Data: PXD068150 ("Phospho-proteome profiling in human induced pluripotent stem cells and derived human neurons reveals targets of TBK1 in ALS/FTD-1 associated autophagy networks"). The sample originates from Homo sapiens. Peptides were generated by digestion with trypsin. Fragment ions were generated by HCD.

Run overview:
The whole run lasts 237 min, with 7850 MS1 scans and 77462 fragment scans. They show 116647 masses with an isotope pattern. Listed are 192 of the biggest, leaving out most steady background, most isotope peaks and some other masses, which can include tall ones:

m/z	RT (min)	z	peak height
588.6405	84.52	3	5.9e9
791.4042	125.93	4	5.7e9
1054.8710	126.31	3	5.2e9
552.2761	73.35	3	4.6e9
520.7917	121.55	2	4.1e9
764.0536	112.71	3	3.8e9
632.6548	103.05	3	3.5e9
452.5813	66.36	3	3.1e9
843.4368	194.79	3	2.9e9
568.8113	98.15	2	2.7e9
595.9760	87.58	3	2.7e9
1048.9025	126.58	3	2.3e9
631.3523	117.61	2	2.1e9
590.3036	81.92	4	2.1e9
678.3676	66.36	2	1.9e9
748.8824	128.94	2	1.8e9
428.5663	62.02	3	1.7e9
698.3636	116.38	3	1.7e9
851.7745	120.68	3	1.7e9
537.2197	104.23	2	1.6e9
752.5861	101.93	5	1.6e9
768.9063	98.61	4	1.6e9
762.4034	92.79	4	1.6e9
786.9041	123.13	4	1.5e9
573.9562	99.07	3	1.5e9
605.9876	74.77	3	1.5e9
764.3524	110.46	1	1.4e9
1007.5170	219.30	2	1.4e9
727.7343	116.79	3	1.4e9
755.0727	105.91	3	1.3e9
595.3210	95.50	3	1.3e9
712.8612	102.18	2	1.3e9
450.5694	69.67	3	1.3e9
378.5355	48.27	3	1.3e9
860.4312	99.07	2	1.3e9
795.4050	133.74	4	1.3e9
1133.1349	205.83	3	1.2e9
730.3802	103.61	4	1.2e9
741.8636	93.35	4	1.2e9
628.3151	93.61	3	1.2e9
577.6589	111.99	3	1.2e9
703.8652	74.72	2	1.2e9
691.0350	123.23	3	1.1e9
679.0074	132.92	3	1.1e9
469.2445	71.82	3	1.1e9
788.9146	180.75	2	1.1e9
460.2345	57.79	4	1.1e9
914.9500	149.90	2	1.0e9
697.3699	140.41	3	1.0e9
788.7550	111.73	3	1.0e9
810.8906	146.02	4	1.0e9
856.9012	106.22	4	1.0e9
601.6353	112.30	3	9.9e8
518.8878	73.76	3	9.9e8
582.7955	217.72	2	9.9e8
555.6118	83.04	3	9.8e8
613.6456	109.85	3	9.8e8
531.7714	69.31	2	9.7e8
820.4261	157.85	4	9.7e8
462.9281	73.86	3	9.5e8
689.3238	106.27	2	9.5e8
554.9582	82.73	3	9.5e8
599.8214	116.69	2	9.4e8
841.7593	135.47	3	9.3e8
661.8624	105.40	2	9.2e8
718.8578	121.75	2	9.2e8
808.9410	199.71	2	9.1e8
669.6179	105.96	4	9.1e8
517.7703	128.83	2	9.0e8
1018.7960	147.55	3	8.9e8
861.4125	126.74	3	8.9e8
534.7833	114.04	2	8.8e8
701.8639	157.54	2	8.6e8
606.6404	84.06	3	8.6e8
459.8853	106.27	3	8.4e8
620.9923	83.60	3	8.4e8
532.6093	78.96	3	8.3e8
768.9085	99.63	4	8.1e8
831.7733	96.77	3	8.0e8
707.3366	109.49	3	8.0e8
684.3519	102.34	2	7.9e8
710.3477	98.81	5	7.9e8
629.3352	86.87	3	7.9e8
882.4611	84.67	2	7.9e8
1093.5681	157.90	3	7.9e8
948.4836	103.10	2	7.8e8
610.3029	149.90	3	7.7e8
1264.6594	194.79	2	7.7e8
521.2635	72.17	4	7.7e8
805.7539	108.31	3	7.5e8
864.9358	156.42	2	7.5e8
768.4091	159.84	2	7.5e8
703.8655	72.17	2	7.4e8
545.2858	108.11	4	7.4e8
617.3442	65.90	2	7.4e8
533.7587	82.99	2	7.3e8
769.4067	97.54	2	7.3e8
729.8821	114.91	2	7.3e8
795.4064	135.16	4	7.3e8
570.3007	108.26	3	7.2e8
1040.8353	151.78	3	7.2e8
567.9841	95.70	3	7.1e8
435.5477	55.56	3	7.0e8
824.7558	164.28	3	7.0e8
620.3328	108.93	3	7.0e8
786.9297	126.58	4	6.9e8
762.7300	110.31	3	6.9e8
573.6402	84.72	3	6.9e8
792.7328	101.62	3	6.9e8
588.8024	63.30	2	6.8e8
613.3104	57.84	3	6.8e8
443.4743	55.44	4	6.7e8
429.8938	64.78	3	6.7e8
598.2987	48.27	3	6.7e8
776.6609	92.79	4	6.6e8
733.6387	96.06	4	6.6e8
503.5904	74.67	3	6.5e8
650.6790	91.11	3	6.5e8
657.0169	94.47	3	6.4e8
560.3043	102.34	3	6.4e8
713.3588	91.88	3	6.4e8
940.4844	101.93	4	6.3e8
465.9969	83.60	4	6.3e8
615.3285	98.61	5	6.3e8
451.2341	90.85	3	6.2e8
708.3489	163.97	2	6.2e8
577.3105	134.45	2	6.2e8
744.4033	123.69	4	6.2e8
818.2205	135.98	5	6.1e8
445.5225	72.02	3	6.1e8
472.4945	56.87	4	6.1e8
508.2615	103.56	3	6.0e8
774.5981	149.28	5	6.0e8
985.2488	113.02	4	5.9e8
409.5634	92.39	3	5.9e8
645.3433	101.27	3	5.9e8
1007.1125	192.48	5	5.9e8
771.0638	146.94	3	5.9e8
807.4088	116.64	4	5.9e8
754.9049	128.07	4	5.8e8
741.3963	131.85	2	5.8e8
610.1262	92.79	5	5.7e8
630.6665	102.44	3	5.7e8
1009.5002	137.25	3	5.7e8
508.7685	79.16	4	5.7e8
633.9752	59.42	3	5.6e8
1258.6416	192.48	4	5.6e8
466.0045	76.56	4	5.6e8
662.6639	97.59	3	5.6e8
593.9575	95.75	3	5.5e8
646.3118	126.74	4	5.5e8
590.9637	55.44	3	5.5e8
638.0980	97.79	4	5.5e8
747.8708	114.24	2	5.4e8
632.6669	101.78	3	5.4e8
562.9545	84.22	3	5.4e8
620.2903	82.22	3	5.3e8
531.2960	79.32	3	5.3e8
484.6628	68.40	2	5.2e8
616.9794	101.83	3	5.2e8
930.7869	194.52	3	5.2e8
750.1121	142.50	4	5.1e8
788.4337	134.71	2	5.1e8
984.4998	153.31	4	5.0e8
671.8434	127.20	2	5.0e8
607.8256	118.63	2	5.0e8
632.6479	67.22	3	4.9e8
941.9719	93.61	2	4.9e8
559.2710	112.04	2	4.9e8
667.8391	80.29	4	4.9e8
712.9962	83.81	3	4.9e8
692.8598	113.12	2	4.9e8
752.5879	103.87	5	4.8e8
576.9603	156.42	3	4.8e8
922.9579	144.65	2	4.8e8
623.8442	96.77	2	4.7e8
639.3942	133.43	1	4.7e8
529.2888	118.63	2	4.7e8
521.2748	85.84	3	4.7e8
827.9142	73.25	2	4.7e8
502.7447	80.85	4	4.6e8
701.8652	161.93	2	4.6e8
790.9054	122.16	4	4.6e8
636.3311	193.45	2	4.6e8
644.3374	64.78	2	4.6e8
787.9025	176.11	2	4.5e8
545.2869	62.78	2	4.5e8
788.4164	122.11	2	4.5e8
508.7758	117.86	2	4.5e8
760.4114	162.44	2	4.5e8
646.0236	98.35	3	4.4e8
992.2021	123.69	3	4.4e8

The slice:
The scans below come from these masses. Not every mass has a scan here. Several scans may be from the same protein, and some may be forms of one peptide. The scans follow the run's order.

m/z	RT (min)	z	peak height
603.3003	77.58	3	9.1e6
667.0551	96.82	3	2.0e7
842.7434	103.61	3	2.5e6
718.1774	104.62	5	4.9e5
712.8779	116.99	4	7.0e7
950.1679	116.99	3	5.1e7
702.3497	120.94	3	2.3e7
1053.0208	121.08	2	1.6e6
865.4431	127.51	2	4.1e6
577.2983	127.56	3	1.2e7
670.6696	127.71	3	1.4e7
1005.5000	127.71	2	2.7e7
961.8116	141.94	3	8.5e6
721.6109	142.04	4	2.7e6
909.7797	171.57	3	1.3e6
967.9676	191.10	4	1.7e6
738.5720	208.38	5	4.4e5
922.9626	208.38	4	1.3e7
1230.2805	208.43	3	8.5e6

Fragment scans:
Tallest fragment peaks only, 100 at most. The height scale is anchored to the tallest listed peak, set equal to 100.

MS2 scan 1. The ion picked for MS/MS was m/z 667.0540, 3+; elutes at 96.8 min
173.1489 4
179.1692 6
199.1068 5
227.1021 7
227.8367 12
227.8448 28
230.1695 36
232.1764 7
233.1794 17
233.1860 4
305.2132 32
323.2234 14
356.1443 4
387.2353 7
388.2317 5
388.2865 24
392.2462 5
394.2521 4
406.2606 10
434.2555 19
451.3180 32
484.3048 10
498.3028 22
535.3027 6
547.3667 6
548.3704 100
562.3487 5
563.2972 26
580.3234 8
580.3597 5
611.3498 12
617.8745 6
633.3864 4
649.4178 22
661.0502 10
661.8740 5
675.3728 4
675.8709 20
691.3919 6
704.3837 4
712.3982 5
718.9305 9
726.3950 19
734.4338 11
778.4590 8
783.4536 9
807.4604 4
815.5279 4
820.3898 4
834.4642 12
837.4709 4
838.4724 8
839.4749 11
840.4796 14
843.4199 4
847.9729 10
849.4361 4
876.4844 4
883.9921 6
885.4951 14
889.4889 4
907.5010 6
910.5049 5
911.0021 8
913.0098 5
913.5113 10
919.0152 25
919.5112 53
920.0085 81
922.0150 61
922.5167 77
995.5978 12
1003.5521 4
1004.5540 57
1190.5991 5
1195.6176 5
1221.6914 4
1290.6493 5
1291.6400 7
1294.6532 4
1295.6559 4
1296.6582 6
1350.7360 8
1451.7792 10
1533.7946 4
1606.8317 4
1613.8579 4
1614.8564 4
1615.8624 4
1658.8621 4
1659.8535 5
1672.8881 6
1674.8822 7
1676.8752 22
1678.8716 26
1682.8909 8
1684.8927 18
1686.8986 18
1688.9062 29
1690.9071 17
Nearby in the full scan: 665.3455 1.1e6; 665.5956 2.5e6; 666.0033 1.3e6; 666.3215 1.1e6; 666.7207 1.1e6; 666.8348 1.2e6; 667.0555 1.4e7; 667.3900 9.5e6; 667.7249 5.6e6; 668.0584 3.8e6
First choice: [TMTpro]-EEK[TMTpro]PEETPK[TMTpro]
Est. probability: 99%
Ion assignments:
305.21 cleaved tag
356.14 internal PEE
406.26 a(1)
434.26 b(1)
451.32 y(1)
498.30 b(3)++
535.30 a(2)
548.37 y(2)
563.30 b(2)
611.35 b(5)++
649.42 y(3)
661.05 precursor-H2O+++
675.87 b(6)++
718.93 y(7)++
726.40 b(7)++
778.46 y(4)
783.45 y(8)++
889.49 y(5)-H2O
907.50 y(5)
995.60 b(3)
1004.55 y(6)
1221.69 b(5)
1350.74 b(6)
1451.78 b(7)

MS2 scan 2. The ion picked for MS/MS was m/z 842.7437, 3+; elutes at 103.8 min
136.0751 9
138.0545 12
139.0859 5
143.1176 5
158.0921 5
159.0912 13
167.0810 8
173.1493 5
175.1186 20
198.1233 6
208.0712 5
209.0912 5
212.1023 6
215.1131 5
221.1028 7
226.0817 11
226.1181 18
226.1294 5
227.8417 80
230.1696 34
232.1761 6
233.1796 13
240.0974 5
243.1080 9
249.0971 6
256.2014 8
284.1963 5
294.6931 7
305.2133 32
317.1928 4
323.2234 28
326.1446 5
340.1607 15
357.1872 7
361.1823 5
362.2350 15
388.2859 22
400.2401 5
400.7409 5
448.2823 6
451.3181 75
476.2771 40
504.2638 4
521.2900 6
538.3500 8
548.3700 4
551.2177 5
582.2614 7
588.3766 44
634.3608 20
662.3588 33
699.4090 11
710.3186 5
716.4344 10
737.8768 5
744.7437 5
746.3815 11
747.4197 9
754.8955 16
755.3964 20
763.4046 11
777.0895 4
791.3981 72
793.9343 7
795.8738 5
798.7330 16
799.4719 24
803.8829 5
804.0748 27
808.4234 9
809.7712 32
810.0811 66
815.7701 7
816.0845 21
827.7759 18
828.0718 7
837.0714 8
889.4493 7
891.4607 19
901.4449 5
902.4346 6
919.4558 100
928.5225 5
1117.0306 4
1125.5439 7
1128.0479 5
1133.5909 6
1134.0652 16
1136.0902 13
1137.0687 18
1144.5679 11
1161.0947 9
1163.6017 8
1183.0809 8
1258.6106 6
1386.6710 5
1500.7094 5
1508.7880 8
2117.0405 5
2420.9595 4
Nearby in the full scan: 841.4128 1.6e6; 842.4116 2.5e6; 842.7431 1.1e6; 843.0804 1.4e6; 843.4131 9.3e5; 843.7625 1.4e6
First choice: [TMTpro]-GNWEQPQNQNQT[Phospho]QHK[TMTpro] at M+1
Est. probability: 99%
Ion assignments:
159.09 immonium W
294.69 y(2)++
305.21 cleaved tag
340.16 internal PQN
362.24 b(1)
400.24 y(4)-H3PO4++
400.74 y(4)-H3PO4++ M+1
448.28 a(2)
451.32 y(1)
476.28 b(2)
521.29 y(6)-H3PO4++
582.26 internal PQNQN
588.38 y(2)
634.36 a(3)
662.36 b(3)
699.41 y(3)-NH3
710.32 internal PQNQNQ
716.43 y(3)
754.90 y(10)-H3PO4++
755.40 y(10)-H3PO4++ M+1
763.40 a(4)
791.40 b(4)
799.47 y(4)-H3PO4
803.88 y(10)++
891.46 a(5)
901.44 b(5)-H2O
902.43 b(5)-NH3
919.46 b(5)
1144.57 b(7)
1258.61 b(8)
1386.67 b(9)
1500.71 b(10)
1508.79 y(10)-H3PO4

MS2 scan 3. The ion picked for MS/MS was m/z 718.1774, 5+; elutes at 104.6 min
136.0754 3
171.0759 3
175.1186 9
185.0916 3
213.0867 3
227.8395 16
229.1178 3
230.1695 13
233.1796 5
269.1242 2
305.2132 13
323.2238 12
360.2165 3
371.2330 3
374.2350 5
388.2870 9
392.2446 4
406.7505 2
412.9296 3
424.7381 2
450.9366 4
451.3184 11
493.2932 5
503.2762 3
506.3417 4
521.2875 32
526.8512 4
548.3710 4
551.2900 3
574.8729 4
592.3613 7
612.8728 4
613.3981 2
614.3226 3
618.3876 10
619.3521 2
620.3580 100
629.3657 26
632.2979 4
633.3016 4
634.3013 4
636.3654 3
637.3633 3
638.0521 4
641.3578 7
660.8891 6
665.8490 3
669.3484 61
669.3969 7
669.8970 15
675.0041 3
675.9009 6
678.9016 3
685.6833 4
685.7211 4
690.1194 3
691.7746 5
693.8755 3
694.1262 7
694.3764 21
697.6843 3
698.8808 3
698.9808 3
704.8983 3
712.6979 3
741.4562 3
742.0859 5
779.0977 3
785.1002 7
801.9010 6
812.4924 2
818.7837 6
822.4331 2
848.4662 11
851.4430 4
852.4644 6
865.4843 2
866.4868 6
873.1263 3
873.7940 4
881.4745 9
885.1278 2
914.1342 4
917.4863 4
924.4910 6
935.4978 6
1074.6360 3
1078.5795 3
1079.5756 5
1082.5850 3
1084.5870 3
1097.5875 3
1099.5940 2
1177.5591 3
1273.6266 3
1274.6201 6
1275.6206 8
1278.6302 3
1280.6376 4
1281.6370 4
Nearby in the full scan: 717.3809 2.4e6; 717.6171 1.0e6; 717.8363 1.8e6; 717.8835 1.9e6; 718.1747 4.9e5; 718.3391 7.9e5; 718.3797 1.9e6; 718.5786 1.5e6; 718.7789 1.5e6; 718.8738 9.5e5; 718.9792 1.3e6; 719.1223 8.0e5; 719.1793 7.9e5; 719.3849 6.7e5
First choice: [TMTpro]-SEVVESTTES[Phospho]QDK[TMTpro]ENSHQK[TMTpro]K[TMTpro]
Est. probability: 35%
Alternatives: [TMTpro]-SEVVESTT[Phospho]ESQDK[TMTpro]ENSHQK[TMTpro]K[TMTpro] (25%); [TMTpro]-SEVVEST[Phospho]TESQDK[TMTpro]ENSHQK[TMTpro]K[TMTpro] (15%); [TMTpro]-SEVVESTTESQDK[TMTpro]ENS[Phospho]HQK[TMTpro]K[TMTpro] (10%); none of these (15%)
Too few site-determining ions to place the modification firmly.
Ion assignments under the best match:
305.21 cleaved tag
392.24 b(1)
451.32 y(1)
493.29 a(2)
503.28 b(2)-H2O
506.34 y(3)++
521.29 b(2)
574.87 y(4)++
592.36 a(3)
618.39 y(5)++
620.36 b(3)
848.47 b(5)
917.49 b(6)-H2O
935.50 b(6)

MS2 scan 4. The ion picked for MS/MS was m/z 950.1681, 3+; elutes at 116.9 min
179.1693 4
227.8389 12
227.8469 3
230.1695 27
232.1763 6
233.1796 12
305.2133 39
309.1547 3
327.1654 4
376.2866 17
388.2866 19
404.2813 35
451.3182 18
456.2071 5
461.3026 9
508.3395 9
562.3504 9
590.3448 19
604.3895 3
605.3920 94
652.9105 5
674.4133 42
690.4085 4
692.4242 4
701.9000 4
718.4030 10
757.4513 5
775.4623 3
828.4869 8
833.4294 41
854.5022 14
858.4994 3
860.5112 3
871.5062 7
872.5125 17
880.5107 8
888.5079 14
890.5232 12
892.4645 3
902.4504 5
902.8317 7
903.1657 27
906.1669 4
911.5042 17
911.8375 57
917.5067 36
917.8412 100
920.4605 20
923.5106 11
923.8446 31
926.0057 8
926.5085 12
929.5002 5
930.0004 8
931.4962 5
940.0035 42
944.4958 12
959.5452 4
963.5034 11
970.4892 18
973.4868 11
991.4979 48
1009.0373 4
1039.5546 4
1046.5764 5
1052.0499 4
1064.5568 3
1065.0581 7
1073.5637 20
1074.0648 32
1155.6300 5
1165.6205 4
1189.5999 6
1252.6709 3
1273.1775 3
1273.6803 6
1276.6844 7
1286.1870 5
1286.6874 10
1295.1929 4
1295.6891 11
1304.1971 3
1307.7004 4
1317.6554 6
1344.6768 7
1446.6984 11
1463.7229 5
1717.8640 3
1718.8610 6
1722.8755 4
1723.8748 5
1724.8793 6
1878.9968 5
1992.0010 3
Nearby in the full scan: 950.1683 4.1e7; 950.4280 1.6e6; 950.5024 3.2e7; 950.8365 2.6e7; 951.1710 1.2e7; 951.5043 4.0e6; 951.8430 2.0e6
First choice: [TMTpro]-VGEQDSAPTQEK[TMTpro]PTS[Phospho]PGK[TMTpro]
Est. probability: 85%
Alternatives: [TMTpro]-VGEQDSAPTQEK[TMTpro]PT[Phospho]SPGK[TMTpro] (15%)
Too few site-determining ions to place the modification firmly.
Ion assignments under the best match:
305.21 cleaved tag
309.15 internal PTQ-H2O
327.17 internal PTQ
376.29 a(1)
404.28 b(1)
451.32 y(1)
456.21 internal PTQE
461.30 b(2)
508.34 y(2)
562.35 a(3)
590.34 b(3)
605.39 y(3)
652.91 y(7)-H3PO4++
674.41 y(4)-H3PO4
690.41 a(4)
701.90 y(7)++
718.40 b(4)
775.46 y(5)-H3PO4
833.43 b(5)
872.51 y(6)-H3PO4
880.51 y(11)-H3PO4++
888.51 internal PTQEK[TMTpro]
892.46 a(6)
902.45 b(6)-H2O
917.51 precursor-H3PO4+++
917.84 precursor-H3PO4+++ M+1
920.46 b(6)
929.50 y(11)++
930.00 y(11)++ M+1
931.50 b(12)-NH3++
940.00 b(12)++
944.50 precursor-NH3+++
959.55 y(13)-H3PO4++
963.50 a(7)
970.49 y(6)
973.49 b(7)-H2O
991.50 b(7)
1073.56 b(15)-H3PO4++
1074.06 b(15)-H3PO4++ M+1
1189.60 b(9)
1317.66 b(10)
1446.70 b(11)
1879.00 b(12)

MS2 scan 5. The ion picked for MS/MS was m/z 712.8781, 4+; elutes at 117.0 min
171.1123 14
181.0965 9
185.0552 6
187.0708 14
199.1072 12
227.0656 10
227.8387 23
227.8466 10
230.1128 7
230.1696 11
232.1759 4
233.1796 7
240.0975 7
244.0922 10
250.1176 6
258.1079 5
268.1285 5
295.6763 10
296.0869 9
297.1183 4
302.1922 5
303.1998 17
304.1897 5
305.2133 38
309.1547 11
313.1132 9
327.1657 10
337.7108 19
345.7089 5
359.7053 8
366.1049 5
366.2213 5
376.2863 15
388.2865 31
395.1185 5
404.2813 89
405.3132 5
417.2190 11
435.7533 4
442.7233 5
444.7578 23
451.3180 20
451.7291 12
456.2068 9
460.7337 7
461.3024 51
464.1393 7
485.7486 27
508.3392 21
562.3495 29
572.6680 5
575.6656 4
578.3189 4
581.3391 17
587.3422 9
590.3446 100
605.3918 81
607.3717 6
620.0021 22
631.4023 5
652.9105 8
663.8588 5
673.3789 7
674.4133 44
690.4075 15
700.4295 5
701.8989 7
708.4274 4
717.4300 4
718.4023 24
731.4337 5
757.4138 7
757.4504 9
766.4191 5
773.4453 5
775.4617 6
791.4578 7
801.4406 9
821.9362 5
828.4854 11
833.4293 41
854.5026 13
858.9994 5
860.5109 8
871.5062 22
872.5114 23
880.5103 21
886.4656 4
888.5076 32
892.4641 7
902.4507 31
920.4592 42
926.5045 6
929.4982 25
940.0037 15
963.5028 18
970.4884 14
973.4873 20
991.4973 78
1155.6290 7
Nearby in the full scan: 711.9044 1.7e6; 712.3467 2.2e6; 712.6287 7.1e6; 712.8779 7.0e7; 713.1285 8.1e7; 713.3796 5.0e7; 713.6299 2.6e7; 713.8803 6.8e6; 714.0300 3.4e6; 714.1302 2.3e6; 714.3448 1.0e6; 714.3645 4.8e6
Same neutral mass as scan 4, at another charge and at about the same time. The peaks in common include that scan's b(7), b(12)++, y(1), y(2), y(3), y(6), y(7)++ and y(11)++.
First choice: [TMTpro]-VGEQDSAPTQEK[TMTpro]PTS[Phospho]PGK[TMTpro]
Est. probability: 99%
Ion assignments:
171.11 internal PT-CO
181.10 internal PT-H2O
187.07 internal GE
199.11 internal PT
230.11 internal TQ
240.10 internal EQ-H2O
244.09 internal QD
258.11 internal EQ
303.20 y(3)++
305.21 cleaved tag
309.15 internal PTQ-H2O
327.17 internal PTQ
337.71 y(4)-H3PO4++
366.10 internal PTS[Phospho]
376.29 a(1)
404.28 b(1)
451.32 y(1)
456.21 internal PTQE
461.30 b(2)
485.75 y(6)++
508.34 y(2)
562.35 a(3)
590.34 b(3)
605.39 y(3)
620.00 y(11)+++
652.91 y(7)-H3PO4++
674.41 y(4)-H3PO4
690.41 a(4)
701.90 y(7)++
717.43 y(8)-H3PO4++
718.40 b(4)
757.41 y(8)-H2O++
766.42 y(8)++
775.46 y(5)-H3PO4
791.46 internal TQEK[TMTpro]
821.94 y(9)-NH3++
833.43 b(5)
872.51 y(6)-H3PO4
880.51 y(11)-H3PO4++
888.51 internal PTQEK[TMTpro]
892.46 a(6)
902.45 b(6)-H2O
920.46 b(6)
929.50 y(11)++
940.00 b(12)++
963.50 a(7)
970.49 y(6)
973.49 b(7)-H2O
991.50 b(7)

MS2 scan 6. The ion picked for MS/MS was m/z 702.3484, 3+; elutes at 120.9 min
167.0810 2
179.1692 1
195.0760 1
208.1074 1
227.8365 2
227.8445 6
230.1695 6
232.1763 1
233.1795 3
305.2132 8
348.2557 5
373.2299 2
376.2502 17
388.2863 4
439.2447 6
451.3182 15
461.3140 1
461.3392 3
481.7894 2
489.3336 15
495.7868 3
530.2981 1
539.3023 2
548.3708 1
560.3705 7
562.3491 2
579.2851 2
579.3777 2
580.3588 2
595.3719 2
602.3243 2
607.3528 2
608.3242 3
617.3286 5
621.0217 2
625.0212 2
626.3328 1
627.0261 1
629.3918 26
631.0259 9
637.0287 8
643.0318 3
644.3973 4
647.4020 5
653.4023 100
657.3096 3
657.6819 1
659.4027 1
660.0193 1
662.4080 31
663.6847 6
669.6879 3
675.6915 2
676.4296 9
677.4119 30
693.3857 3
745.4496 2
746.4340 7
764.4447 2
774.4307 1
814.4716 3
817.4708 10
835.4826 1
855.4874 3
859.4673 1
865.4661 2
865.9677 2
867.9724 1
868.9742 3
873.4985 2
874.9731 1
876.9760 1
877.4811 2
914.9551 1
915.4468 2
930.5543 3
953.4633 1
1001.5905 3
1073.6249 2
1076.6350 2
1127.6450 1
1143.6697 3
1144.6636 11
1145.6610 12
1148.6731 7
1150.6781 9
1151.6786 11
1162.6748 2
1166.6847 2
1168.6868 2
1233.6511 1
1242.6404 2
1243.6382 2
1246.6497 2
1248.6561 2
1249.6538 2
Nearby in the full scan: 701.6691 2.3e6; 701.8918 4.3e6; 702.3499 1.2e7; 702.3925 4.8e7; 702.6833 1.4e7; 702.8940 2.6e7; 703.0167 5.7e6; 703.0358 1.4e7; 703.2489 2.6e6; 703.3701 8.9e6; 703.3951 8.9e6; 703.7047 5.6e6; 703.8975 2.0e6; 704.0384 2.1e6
First choice: [TMTpro]-RYPSS[Phospho]ISSS[Phospho]PQK[TMTpro]
Est. probability: 50%
Alternatives: [TMTpro]-RYPS[Phospho]SISSS[Phospho]PQK[TMTpro] (20%); [TMTpro]-RYPSS[Phospho]ISS[Phospho]SPQK[TMTpro] (5%); [TMTpro]-RYPSS[Phospho]IS[Phospho]SSPQK[TMTpro] (5%); none of these (20%)
Too few site-determining ions to place the modification firmly.
Ion assignments under the best match:
305.21 cleaved tag
373.23 y(4)-H3PO4++
439.24 b(5)-H3PO4++
451.32 y(1)
461.31 b(1)
495.79 b(6)-H3PO4++
539.30 b(7)-H3PO4++
562.35 y(2)-NH3
579.29 b(7)-H2O++
579.38 y(2)
607.35 b(2)-NH3
659.40 y(3)-NH3
669.69 precursor-H3PO4+++
676.43 y(3)
745.45 y(4)-H3PO4
877.48 b(5)-H3PO4

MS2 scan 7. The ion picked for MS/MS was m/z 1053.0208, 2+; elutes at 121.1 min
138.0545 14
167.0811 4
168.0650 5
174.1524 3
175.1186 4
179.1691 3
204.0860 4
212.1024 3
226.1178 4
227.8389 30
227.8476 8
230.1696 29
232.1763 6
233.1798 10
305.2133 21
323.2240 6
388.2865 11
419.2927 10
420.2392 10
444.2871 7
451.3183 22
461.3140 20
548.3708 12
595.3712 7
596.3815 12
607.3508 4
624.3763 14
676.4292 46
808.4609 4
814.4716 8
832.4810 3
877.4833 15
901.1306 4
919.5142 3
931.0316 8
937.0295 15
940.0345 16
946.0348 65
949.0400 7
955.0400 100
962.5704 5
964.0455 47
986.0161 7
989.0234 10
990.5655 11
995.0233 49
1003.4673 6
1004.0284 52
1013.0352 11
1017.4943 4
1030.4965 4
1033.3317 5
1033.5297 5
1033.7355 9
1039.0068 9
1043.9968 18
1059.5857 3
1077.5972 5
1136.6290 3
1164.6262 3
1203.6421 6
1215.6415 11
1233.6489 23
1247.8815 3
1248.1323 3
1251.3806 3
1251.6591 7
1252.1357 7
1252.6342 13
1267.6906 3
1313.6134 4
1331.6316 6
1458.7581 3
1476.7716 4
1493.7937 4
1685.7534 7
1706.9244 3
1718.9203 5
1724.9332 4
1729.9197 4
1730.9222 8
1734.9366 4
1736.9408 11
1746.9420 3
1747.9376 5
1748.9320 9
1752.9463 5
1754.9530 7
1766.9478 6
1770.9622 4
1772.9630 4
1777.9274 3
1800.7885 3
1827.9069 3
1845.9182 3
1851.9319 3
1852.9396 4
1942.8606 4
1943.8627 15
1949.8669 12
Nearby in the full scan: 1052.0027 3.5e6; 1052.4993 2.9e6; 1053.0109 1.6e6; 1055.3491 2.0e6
First choice: [TMTpro]-RYPSS[Phospho]ISSS[Phospho]PQK[TMTpro]
Est. probability: 90%
Ion assignments:
305.21 cleaved tag
451.32 y(1)
461.31 b(1)
596.38 a(2)
607.35 b(2)-NH3
624.38 b(2)
676.43 y(3)
808.46 b(4)
832.48 y(5)-H3PO4
877.48 b(5)-H3PO4
919.51 y(6)-H3PO4
990.57 b(6)-H3PO4
1004.03 precursor-H3PO4++
1017.49 y(6)
1077.60 b(7)-H3PO4
1164.63 b(8)-H3PO4
1331.63 b(9)-H3PO4

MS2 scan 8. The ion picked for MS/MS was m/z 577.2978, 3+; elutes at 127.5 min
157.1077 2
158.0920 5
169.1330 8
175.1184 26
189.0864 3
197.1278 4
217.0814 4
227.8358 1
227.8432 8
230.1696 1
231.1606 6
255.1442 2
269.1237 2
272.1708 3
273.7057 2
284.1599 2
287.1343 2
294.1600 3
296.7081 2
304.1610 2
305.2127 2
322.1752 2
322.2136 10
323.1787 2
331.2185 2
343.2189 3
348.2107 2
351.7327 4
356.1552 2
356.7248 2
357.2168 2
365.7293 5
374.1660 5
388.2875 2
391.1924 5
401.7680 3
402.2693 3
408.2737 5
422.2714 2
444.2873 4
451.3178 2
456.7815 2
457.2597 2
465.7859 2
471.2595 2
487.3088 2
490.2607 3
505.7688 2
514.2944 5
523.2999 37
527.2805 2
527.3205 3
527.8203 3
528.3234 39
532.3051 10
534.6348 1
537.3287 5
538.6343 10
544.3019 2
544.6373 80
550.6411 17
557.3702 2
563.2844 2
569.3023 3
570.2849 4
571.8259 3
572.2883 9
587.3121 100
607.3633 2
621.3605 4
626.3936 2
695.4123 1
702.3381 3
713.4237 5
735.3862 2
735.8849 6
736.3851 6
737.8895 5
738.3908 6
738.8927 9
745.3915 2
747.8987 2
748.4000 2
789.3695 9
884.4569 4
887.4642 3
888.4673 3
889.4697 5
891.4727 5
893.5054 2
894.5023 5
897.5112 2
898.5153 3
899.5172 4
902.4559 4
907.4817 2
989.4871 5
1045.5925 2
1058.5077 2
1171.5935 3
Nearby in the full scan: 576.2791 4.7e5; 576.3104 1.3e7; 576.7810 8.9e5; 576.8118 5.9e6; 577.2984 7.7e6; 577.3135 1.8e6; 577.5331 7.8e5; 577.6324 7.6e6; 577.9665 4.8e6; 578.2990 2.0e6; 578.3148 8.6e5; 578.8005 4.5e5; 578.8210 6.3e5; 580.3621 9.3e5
First choice: [TMTpro]-RLS[Phospho]SLSDPVSER
Est. probability: 90%
Alternatives: [TMTpro]-RLSS[Phospho]LSDPVSER (5%)
Too few site-determining ions to place the modification firmly.
Ion assignments under the best match:
157.11 y(1)-H2O
158.09 y(1)-NH3
169.13 internal PV-CO
175.12 y(1)
189.09 internal SE-CO
197.13 internal PV
217.08 internal SE
231.16 b(1)++
284.16 internal PVS
287.13 y(2)-NH3
294.16 y(5)++
304.16 y(2)
305.21 cleaved tag
322.21 b(3)-H3PO4++
365.73 b(4)-H3PO4++
374.17 y(3)-NH3
391.19 y(3)
422.27 b(5)-H3PO4++
465.79 b(6)-H3PO4++
471.26 b(5)++
490.26 y(4)
505.77 b(6)-H2O++
523.30 b(7)-H3PO4++
544.64 precursor-H3PO4+++
557.37 b(2)-NH3
563.28 b(7)-H2O++
569.30 y(5)-H2O
570.28 y(5)-NH3
571.83 b(8)-H3PO4++
572.29 b(7)++
587.31 y(5)
621.36 b(9)-H3PO4++
702.34 y(6)
789.37 y(7)
902.46 y(8)
989.49 y(9)
1045.59 b(7)-H3PO4
1058.51 y(10)-H3PO4
1171.59 y(11)-H3PO4

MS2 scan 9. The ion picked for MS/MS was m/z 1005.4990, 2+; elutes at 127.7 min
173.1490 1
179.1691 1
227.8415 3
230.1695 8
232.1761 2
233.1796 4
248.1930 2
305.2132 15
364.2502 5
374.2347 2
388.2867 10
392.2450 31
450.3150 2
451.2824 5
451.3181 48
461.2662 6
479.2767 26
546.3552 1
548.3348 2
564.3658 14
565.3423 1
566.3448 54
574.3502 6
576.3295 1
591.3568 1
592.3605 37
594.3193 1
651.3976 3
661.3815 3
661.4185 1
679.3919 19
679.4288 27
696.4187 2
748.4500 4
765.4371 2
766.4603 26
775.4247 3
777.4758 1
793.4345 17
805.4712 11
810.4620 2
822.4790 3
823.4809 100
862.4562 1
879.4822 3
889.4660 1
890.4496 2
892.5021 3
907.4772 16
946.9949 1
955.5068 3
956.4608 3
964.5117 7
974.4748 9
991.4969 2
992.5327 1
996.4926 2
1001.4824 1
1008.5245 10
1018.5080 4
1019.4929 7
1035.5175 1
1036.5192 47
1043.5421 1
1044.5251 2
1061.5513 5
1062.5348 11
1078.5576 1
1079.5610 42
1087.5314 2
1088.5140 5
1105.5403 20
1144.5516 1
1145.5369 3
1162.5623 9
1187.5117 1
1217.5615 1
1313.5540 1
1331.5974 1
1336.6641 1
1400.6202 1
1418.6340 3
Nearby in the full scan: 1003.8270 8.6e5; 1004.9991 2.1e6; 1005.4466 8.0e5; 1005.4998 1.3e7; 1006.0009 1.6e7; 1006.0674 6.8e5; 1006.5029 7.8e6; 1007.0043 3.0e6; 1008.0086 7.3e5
First choice: [TMTpro]-SSLSNNEC[Trioxidation]GSLDK[TMTpro]
Est. probability: 90%
Ion assignments:
305.21 cleaved tag
364.25 a(1)
392.25 b(1)
451.28 a(2)
451.32 y(1)
461.27 b(2)-H2O
479.28 b(2)
548.33 y(2)-H2O
564.37 a(3)
566.34 y(2)
574.35 b(3)-H2O
592.36 b(3)
651.40 a(4)
661.38 b(4)-H2O
661.42 y(3)-H2O
679.39 b(4)
679.43 y(3)
748.45 y(4)-H2O
765.44 a(5)
766.46 y(4)
775.42 b(5)-H2O
793.43 b(5)
805.47 y(5)-H2O
823.48 y(5)
879.48 a(6)
889.47 b(6)-H2O
890.45 b(6)-NH3
907.48 b(6)
956.46 y(6)-H2O
974.47 y(6)
996.49 precursor-H2O++
1008.52 a(7)
1018.51 b(7)-H2O
1019.49 b(7)-NH3
1036.52 b(7)
1187.51 b(8)
1217.56 y(8)
1313.55 b(10)-H2O
1331.60 y(9)
1400.62 y(10)-H2O
1418.63 y(10)

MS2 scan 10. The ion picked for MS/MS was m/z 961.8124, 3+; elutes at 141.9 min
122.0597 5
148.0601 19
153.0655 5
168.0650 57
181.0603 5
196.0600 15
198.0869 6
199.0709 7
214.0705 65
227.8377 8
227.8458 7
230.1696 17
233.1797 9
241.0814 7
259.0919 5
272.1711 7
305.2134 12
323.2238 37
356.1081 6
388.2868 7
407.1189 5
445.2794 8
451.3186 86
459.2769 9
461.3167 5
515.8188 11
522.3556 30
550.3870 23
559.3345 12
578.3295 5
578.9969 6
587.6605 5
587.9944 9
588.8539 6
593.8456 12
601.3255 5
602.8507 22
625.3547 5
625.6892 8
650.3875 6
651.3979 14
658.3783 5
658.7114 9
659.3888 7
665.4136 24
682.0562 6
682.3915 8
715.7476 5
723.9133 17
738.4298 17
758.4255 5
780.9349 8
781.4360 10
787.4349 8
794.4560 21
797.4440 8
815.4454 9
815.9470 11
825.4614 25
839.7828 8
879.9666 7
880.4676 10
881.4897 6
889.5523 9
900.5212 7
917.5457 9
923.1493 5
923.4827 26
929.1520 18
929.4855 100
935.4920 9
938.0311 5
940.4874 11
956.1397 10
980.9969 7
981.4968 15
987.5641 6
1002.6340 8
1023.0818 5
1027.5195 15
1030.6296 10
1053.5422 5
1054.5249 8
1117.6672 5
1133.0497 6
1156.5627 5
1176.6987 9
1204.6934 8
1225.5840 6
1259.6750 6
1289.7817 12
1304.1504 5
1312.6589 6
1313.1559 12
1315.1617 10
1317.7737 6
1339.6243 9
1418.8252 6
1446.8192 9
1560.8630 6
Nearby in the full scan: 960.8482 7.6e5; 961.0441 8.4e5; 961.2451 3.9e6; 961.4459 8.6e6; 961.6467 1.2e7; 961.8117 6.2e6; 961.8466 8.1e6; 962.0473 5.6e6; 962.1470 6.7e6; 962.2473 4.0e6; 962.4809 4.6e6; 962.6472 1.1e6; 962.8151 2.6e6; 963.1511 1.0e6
First choice: [TMTpro]-RASQGLLSSIENS[Phospho]ESDSSEAK[TMTpro]
Est. probability: 99%
Ion assignments:
305.21 cleaved tag
451.32 y(1)
459.28 b(6)++
461.32 b(1)
515.82 b(7)++
522.36 y(2)
559.33 b(8)++
593.85 b(9)-H2O++
602.85 b(9)++
650.39 b(10)-H2O++
651.40 y(3)
659.39 b(10)++
723.91 b(11)++
738.43 y(4)
780.93 b(12)++
781.44 b(12)++ M+1
787.43 b(5)-NH3
815.45 b(13)-H3PO4++
815.95 b(13)-H3PO4++ M+1
825.46 y(5)
879.97 b(14)-H3PO4++
880.47 b(14)-H3PO4++ M+1
889.55 a(6)
900.52 b(6)-NH3
917.55 b(6)
923.48 b(15)-H3PO4++
929.15 precursor-H3PO4+++
940.49 y(6)
956.14 precursor-NH3+++
981.00 b(16)-H3PO4++
981.50 b(16)-H3PO4++ M+1
1002.63 a(7)
1027.52 y(7)
1030.63 b(7)
1117.67 b(8)
1156.56 y(8)
1176.70 a(9)
1204.69 b(9)
1225.58 y(9)-H3PO4
1289.78 a(10)
1317.77 b(10)
1339.62 y(10)-H3PO4
1418.83 a(11)
1446.82 b(11)
1560.86 b(12)

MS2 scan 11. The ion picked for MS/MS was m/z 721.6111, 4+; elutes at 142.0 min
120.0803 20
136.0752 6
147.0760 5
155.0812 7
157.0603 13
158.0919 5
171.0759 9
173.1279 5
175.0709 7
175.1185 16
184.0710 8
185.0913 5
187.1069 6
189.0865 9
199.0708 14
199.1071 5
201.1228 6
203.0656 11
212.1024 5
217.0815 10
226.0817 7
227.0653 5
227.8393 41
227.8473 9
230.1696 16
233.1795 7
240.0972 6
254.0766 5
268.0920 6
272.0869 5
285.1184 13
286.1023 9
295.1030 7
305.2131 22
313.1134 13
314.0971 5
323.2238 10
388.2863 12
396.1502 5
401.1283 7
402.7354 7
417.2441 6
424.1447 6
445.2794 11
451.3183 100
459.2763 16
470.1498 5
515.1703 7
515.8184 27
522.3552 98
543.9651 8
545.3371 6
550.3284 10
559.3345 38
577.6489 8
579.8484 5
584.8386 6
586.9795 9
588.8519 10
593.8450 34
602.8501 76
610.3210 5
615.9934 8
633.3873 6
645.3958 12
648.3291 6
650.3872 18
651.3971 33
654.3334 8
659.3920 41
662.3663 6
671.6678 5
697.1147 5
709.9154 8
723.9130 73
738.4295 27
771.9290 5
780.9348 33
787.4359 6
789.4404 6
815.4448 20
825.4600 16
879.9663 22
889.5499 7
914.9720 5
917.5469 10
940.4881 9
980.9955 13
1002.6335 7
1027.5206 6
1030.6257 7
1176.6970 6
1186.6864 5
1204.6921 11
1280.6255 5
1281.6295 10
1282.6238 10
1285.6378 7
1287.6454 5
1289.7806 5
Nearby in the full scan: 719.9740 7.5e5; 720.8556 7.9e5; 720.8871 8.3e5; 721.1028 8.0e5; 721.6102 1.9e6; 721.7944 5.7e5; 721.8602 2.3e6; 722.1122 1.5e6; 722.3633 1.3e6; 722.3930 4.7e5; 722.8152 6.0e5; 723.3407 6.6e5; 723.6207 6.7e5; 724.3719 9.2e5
Same neutral mass as scan 10, in a different charge state and at about the same time. The peaks in common include that scan's b(12)++, y(1), y(2), y(3), y(4), y(5), y(6) and y(7).
First choice: [TMTpro]-RASQGLLSSIENS[Phospho]ESDSSEAK[TMTpro]
Est. probability: 98%
Ion assignments:
147.08 internal SS-CO
157.06 internal SS-H2O
173.13 internal LS-CO
175.07 internal SS
189.09 internal ES-CO
199.07 internal ES-H2O
201.12 internal LS
203.07 internal SD
217.08 internal ES
305.21 cleaved tag
402.74 b(5)++
451.32 y(1)
459.28 b(6)++
515.82 b(7)++
522.36 y(2)
550.33 b(8)-H2O++
559.33 b(8)++
593.85 b(9)-H2O++
602.85 b(9)++
633.39 y(3)-H2O
650.39 b(10)-H2O++
651.40 y(3)
659.39 b(10)++
697.11 precursor-H3PO4++++
723.91 b(11)++
738.43 y(4)
771.93 b(12)-H2O++
780.93 b(12)++
787.44 b(5)-NH3
815.44 b(13)-H3PO4++
825.46 y(5)
879.97 b(14)-H3PO4++
889.55 a(6)
917.55 b(6)
940.49 y(6)
981.00 b(16)-H3PO4++
1002.63 a(7)
1027.52 y(7)
1030.63 b(7)
1176.70 a(9)
1186.69 b(9)-H2O
1204.69 b(9)

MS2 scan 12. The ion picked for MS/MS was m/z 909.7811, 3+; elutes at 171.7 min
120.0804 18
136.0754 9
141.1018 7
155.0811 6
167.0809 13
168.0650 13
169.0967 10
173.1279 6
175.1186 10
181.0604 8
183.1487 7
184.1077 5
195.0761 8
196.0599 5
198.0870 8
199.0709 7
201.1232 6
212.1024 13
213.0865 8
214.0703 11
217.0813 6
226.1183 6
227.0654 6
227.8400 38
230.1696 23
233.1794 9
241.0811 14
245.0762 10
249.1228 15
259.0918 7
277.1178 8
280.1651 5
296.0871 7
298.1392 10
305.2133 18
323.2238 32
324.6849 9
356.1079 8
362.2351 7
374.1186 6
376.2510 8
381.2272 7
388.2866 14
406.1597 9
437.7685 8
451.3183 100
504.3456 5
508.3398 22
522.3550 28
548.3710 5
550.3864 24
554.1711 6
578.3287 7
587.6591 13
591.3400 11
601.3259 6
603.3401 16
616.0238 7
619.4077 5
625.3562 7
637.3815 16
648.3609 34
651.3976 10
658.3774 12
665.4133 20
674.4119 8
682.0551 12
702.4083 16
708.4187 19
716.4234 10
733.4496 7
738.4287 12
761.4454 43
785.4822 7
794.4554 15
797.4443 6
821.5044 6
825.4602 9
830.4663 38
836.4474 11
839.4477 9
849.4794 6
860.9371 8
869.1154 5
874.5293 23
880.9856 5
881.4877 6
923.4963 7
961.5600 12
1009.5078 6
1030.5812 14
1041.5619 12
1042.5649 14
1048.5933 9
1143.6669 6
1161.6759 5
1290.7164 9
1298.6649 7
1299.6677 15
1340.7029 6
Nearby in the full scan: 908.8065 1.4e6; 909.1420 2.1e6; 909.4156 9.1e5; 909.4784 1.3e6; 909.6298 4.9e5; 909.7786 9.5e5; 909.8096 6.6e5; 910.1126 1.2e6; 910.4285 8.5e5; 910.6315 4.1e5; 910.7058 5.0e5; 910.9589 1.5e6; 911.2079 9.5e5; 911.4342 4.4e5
Relative to scan 11, this peptide measures about 156.09 Da lighter. Recurring here: that scan's y(1), y(2), y(3), y(4) and y(5). Moved by the same mass: scan 11's b(6) to 761.45 (b(5) here), b(7) to 874.53 (b(6) here), b(9) to 1048.59 (b(8) here).
First choice: [TMTpro]-ASQGLLSSIENSES[Phospho]DSSEAK[TMTpro]
Est. probability: 80%
Alternatives: [TMTpro]-ASQGLLSSIENS[Phospho]ESDSSEAK[TMTpro] (15%)
Too few site-determining ions to place the modification firmly.
Ion assignments under the best match:
305.21 cleaved tag
376.25 b(1)
451.32 y(1)
504.35 y(2)-H2O
522.36 y(2)
591.34 b(3)
648.36 b(4)
651.40 y(3)
733.45 a(5)
738.43 y(4)
761.45 b(5)
825.46 y(5)
874.53 b(6)
961.56 b(7)
1009.51 y(7)-H3PO4
1030.58 b(8)-H2O
1048.59 b(8)
1143.67 b(9)-H2O
1161.68 b(9)
1290.72 b(10)

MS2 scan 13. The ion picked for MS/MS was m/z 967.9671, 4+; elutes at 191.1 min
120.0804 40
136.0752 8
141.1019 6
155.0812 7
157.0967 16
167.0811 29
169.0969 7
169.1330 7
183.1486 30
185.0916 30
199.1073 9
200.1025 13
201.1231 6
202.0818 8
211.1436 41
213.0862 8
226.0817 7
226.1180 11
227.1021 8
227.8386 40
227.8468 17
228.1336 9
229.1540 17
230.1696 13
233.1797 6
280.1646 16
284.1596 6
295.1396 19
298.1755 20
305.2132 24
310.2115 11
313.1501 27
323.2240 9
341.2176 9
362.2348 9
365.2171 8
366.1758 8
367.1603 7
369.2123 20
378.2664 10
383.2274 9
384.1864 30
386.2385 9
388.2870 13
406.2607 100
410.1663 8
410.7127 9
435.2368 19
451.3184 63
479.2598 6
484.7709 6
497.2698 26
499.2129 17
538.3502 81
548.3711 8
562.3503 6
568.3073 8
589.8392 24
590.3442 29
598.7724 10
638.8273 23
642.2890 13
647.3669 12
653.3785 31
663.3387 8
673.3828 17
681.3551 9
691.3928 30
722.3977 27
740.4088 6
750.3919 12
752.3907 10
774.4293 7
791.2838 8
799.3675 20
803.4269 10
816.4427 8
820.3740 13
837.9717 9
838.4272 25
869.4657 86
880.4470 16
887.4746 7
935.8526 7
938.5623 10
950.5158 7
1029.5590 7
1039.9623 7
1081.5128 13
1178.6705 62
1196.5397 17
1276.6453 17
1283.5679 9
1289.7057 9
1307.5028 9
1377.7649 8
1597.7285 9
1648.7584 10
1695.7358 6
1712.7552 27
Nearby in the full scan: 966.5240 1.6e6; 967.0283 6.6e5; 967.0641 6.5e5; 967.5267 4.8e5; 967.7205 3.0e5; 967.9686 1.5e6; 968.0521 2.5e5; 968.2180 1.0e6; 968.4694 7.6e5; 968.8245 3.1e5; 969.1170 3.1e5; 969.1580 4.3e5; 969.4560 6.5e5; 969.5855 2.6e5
First choice: [TMTpro]-TPSTM[Oxidation]ENDSSNLDPS[Phospho]QAPSLAQPLVFSN[Deamidated]SK[TMTpro] at M+1
Est. probability: 90%
Ion assignments:
120.08 immonium F
141.10 internal AP-CO
157.10 internal PS-CO
167.08 internal PS-H2O
169.10 internal AP
183.15 internal PL-CO
185.09 internal PS
200.10 internal QA
201.12 internal SL
202.08 internal SN
211.14 internal PL
213.09 internal DP
226.12 internal QP
228.13 internal NL
280.16 internal PSL-H2O
298.18 internal PSL
305.21 cleaved tag
310.21 internal PLV
369.21 internal APSL
378.27 a(1)
384.19 internal QAPS
406.26 b(1)
435.24 y(5)-H2O++
451.32 y(1)
484.77 y(6)-H2O++
497.27 internal PSLAQ
538.35 y(2)
562.35 a(3)
589.84 y(8)-H2O++
590.34 b(3)
653.38 y(3)
673.38 b(4)-H2O
691.39 b(4)
722.40 y(4)-H2O
740.41 y(4)
774.43 b(5)-CH4SO
837.97 y(13)-H2O++
838.43 b(5)
869.47 y(5)-H2O
887.47 y(5)
1029.56 y(17)-H3PO4++
1081.51 b(7)
1178.67 y(8)-H2O
1196.54 b(8)
1283.57 b(9)
1377.76 y(10)-H2O
1597.73 b(12)
1648.76 b(13)-CH4SO
1695.74 b(13)-NH3
1712.76 b(13)

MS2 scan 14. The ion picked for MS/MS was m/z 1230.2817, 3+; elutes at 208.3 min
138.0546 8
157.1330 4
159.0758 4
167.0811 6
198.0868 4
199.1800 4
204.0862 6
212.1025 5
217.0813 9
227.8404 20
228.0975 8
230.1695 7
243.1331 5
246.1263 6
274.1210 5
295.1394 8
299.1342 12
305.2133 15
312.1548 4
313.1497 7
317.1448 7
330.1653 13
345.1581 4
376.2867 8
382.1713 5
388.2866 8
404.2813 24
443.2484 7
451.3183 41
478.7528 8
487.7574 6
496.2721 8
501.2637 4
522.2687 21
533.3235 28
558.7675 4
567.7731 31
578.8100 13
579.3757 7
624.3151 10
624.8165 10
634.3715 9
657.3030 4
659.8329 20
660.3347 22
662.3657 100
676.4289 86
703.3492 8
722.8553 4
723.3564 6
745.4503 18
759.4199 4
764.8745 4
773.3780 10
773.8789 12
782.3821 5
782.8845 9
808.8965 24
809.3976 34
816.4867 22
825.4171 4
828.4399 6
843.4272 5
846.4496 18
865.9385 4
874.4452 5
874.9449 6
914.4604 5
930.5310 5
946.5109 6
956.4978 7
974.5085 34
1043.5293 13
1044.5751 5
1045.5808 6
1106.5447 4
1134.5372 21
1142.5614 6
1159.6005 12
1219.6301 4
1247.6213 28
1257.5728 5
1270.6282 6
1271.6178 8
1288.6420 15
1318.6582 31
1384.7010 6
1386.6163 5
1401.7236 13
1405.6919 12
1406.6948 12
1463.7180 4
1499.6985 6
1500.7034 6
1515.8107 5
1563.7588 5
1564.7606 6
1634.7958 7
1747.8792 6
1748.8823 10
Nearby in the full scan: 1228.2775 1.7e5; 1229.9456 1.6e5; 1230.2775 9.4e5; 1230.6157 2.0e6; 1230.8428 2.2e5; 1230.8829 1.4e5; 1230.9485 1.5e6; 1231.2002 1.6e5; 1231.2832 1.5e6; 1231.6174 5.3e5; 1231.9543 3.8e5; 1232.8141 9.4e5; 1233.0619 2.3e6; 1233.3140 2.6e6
First choice: [TMTpro]-VEEPSQC[Carbamidomethyl]LASGTAISELIIEDNNAS[Phospho]PQK[TMTpro]
Est. probability: 99%
Ion assignments:
159.08 internal AS
217.08 internal SE
243.13 internal EL
246.13 internal C[Carbamidomethyl]L-CO
274.12 internal C[Carbamidomethyl]L
295.14 internal PSQ-H2O
305.21 cleaved tag
312.15 internal ISE-H2O
313.15 internal PSQ
317.14 internal ASGT
330.17 internal ISE
345.16 internal C[Carbamidomethyl]LA
376.29 a(1)
404.28 b(1)
443.25 internal ISEL
451.32 y(1)
533.32 b(2)
579.38 y(2)
634.37 a(3)
657.30 internal PSQC[Carbamidomethyl]LA
662.37 b(3)
676.43 y(3)
745.45 y(4)-H3PO4
759.42 b(4)
816.49 y(5)-H3PO4
825.42 y(4)-H2O
828.44 b(5)-H2O
843.43 y(4)
846.45 b(5)
914.46 y(5)
930.53 y(6)-H3PO4
946.51 a(6)
956.50 b(6)-H2O
974.51 b(6)
1044.58 y(7)-H3PO4
1045.58 y(7)-H3PO4 M+1
1106.54 a(7)
1134.54 b(7)
1159.60 y(8)-H3PO4
1219.63 a(8)
1247.62 b(8)
1257.57 y(8)
1288.64 y(9)-H3PO4
1318.66 b(9)
1386.62 y(9)
1401.72 y(10)-H3PO4
1405.69 b(10)
1406.69 b(10) M+1
1499.70 y(10)
1500.70 y(10) M+1
1563.76 b(12)
1564.76 b(12) M+1
1634.80 b(13)
1747.88 b(14)
1748.88 b(14) M+1

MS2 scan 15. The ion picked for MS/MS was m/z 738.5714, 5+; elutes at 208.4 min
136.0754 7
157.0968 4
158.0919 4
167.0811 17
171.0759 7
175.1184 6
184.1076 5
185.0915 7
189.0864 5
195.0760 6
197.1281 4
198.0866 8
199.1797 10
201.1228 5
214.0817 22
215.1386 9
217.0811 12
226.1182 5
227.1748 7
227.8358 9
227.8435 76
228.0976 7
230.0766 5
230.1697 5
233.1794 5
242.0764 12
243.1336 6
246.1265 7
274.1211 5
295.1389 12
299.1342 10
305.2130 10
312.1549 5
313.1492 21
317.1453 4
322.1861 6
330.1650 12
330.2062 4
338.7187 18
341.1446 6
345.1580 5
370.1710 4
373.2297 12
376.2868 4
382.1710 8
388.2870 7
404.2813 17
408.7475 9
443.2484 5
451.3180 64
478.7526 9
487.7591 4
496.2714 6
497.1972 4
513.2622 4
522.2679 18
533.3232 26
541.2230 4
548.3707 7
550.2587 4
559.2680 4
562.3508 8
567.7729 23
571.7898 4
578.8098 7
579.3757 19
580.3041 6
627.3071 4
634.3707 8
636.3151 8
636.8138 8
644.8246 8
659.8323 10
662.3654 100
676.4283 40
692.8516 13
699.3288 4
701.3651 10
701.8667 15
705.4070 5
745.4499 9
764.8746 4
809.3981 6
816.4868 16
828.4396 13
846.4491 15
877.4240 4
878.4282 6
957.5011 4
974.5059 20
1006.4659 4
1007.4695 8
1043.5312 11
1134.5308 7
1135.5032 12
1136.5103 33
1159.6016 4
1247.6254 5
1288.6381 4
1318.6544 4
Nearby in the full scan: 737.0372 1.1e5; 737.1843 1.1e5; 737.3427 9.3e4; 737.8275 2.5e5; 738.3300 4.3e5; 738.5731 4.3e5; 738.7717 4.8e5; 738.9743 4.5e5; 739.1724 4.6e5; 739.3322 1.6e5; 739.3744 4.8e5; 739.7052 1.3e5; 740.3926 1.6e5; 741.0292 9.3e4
The same neutral mass as scan 14, at another charge and at about the same time. Recurring here: scan 14's b(5), b(6), b(7), b(8), b(9), y(1), y(2) and y(3).
First choice: [TMTpro]-VEEPSQC[Carbamidomethyl]LASGTAISELIIEDNNAS[Phospho]PQK[TMTpro]
Est. probability: 99%
Ion assignments:
157.10 internal PS-CO
167.08 internal PS-H2O
185.09 internal PS
189.09 internal SE-CO
199.18 internal LI-CO
201.12 internal IS
215.14 internal EL-CO
217.08 internal SE
226.12 internal PQ
227.17 internal LI
230.08 internal DN
243.13 internal EL
246.13 internal C[Carbamidomethyl]L-CO
274.12 internal C[Carbamidomethyl]L
295.14 internal PSQ-H2O
305.21 cleaved tag
312.15 internal ISE-H2O
313.15 internal PSQ
317.15 internal ASGT
330.17 internal ISE
330.21 y(3)-NH3++
338.72 y(3)++
345.16 internal C[Carbamidomethyl]LA
373.23 y(4)-H3PO4++
376.29 a(1)
404.28 b(1)
408.75 y(5)-H3PO4++
443.25 internal ISEL
451.32 y(1)
533.32 b(2)
562.35 y(2)-NH3
579.38 y(2)
580.30 y(8)-H3PO4++
634.37 a(3)
644.82 y(9)-H3PO4++
662.37 b(3)
676.43 y(3)
701.37 y(10)-H3PO4++
701.87 y(10)-H3PO4++ M+1
745.45 y(4)-H3PO4
816.49 y(5)-H3PO4
828.44 b(5)-H2O
846.45 b(5)
974.51 b(6)
1134.53 b(7)
1159.60 y(8)-H3PO4
1247.63 b(8)
1288.64 y(9)-H3PO4
1318.65 b(9)

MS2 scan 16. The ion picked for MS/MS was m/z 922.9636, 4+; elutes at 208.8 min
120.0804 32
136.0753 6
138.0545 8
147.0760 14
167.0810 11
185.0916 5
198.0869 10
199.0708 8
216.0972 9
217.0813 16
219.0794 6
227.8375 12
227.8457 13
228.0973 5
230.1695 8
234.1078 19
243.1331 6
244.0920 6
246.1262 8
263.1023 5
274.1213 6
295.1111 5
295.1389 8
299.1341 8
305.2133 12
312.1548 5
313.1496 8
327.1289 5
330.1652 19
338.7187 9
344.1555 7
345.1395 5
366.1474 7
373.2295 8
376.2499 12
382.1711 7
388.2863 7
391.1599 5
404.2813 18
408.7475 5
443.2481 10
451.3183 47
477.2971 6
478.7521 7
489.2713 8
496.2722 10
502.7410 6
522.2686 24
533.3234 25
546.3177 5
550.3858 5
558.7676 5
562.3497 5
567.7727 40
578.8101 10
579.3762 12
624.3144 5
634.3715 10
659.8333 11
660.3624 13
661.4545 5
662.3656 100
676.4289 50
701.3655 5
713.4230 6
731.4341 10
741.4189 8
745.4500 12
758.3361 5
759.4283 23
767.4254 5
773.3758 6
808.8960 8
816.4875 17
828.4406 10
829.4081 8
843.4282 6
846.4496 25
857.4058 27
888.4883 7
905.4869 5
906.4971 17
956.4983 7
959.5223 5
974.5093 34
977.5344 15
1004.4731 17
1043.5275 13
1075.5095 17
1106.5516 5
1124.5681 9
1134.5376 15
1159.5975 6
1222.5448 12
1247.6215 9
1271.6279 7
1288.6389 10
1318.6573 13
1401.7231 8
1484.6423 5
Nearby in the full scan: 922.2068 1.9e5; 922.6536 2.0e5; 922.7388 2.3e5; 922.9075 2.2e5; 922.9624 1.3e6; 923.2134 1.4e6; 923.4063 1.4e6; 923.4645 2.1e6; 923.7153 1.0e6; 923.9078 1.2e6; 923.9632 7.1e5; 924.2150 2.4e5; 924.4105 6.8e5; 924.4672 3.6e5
Same neutral mass as scan 14, at another charge. The peaks in common include that scan's b(6), b(7), b(8), b(9), y(1), y(2), y(3) and y(4).
First choice: [TMTpro]-VEEPSQC[Carbamidomethyl]LASGTAISELIIEDNNAS[Phospho]PQK[TMTpro]
Est. probability: 99%
Ion assignments:
167.08 internal PS-H2O
185.09 internal PS
198.09 internal SQ-H2O
199.07 internal SE-H2O
216.10 internal SQ
217.08 internal SE
243.13 internal EL
246.13 internal C[Carbamidomethyl]L-CO
274.12 internal C[Carbamidomethyl]L
295.14 internal PSQ-H2O
305.21 cleaved tag
312.15 internal ISE-H2O
313.15 internal PSQ
330.17 internal ISE
338.72 y(3)++
373.23 y(4)-H3PO4++
404.28 b(1)
408.75 y(5)-H3PO4++
443.25 internal ISEL
451.32 y(1)
533.32 b(2)
562.35 y(2)-NH3
579.38 y(2)
634.37 a(3)
662.37 b(3)
676.43 y(3)
701.37 y(10)-H3PO4++
745.45 y(4)-H3PO4
816.49 y(5)-H3PO4
828.44 b(5)-H2O
843.43 y(4)
846.45 b(5)
956.50 b(6)-H2O
974.51 b(6)
1134.54 b(7)
1159.60 y(8)-H3PO4
1247.62 b(8)
1288.64 y(9)-H3PO4
1318.66 b(9)
1401.72 y(10)-H3PO4

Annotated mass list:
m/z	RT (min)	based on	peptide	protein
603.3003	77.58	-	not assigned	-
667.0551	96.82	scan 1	[TMTpro]-EEK[TMTpro]PEETPK[TMTpro]	RIF1
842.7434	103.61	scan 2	[TMTpro]-GNWEQPQNQNQT[Phospho]QHK[TMTpro] at M+1	UBAP2L
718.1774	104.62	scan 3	[TMTpro]-SEVVESTTES[Phospho]QDK[TMTpro]ENSHQK[TMTpro]K[TMTpro] (site uncertain)	RIF1
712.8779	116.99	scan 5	[TMTpro]-VGEQDSAPTQEK[TMTpro]PTS[Phospho]PGK[TMTpro]	SORBS1
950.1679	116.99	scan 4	[TMTpro]-VGEQDSAPTQEK[TMTpro]PTS[Phospho]PGK[TMTpro] (site uncertain)	SORBS1
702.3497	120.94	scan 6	[TMTpro]-RYPSS[Phospho]ISSS[Phospho]PQK[TMTpro] (site uncertain)	UBAP2L
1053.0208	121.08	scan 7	[TMTpro]-RYPSS[Phospho]ISSS[Phospho]PQK[TMTpro]	UBAP2L
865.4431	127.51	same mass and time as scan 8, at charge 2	[TMTpro]-RLS[Phospho]SLSDPVSER (site uncertain)	SORBS1
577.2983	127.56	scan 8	[TMTpro]-RLS[Phospho]SLSDPVSER (site uncertain)	SORBS1
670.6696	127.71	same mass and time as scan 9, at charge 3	[TMTpro]-SSLSNNEC[Trioxidation]GSLDK[TMTpro]	RIF1
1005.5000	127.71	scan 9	[TMTpro]-SSLSNNEC[Trioxidation]GSLDK[TMTpro]	RIF1
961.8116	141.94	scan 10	[TMTpro]-RASQGLLSSIENS[Phospho]ESDSSEAK[TMTpro]	RIF1
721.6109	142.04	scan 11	[TMTpro]-RASQGLLSSIENS[Phospho]ESDSSEAK[TMTpro]	RIF1
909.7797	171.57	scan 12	[TMTpro]-ASQGLLSSIENSES[Phospho]DSSEAK[TMTpro] (site uncertain)	RIF1
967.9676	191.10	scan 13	[TMTpro]-TPSTM[Oxidation]ENDSSNLDPS[Phospho]QAPSLAQPLVFSN[Deamidated]SK[TMTpro] at M+1	UBAP2L
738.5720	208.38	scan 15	[TMTpro]-VEEPSQC[Carbamidomethyl]LASGTAISELIIEDNNAS[Phospho]PQK[TMTpro]	RIF1
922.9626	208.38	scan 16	[TMTpro]-VEEPSQC[Carbamidomethyl]LASGTAISELIIEDNNAS[Phospho]PQK[TMTpro]	RIF1
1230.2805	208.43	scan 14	[TMTpro]-VEEPSQC[Carbamidomethyl]LASGTAISELIIEDNNAS[Phospho]PQK[TMTpro]	RIF1

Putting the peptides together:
- Scans 1, 3, 9, 10, 11, 12, 14, 15 and 16: 6 peptides of Telomere-associated protein RIF1 (RIF1, Q5UIP0). These scans cover residues 1148-1160, 1422-1441, 1540-1560, 1881-1889 and 2120-2147 of its 2472 residues.
- Scans 2, 6, 7 and 13: 3 peptides of Ubiquitin-associated protein 2-like (UBAP2L, Q14157). These scans cover residues 12-26, 291-320 and 601-612 of its 1087 residues.
- Scans 4, 5 and 8: 2 peptides of Sorbin and SH3 domain-containing protein 1 (SORBS1, Q9BX66). These scans cover residues 323-334 and 336-353 of its 1292 residues.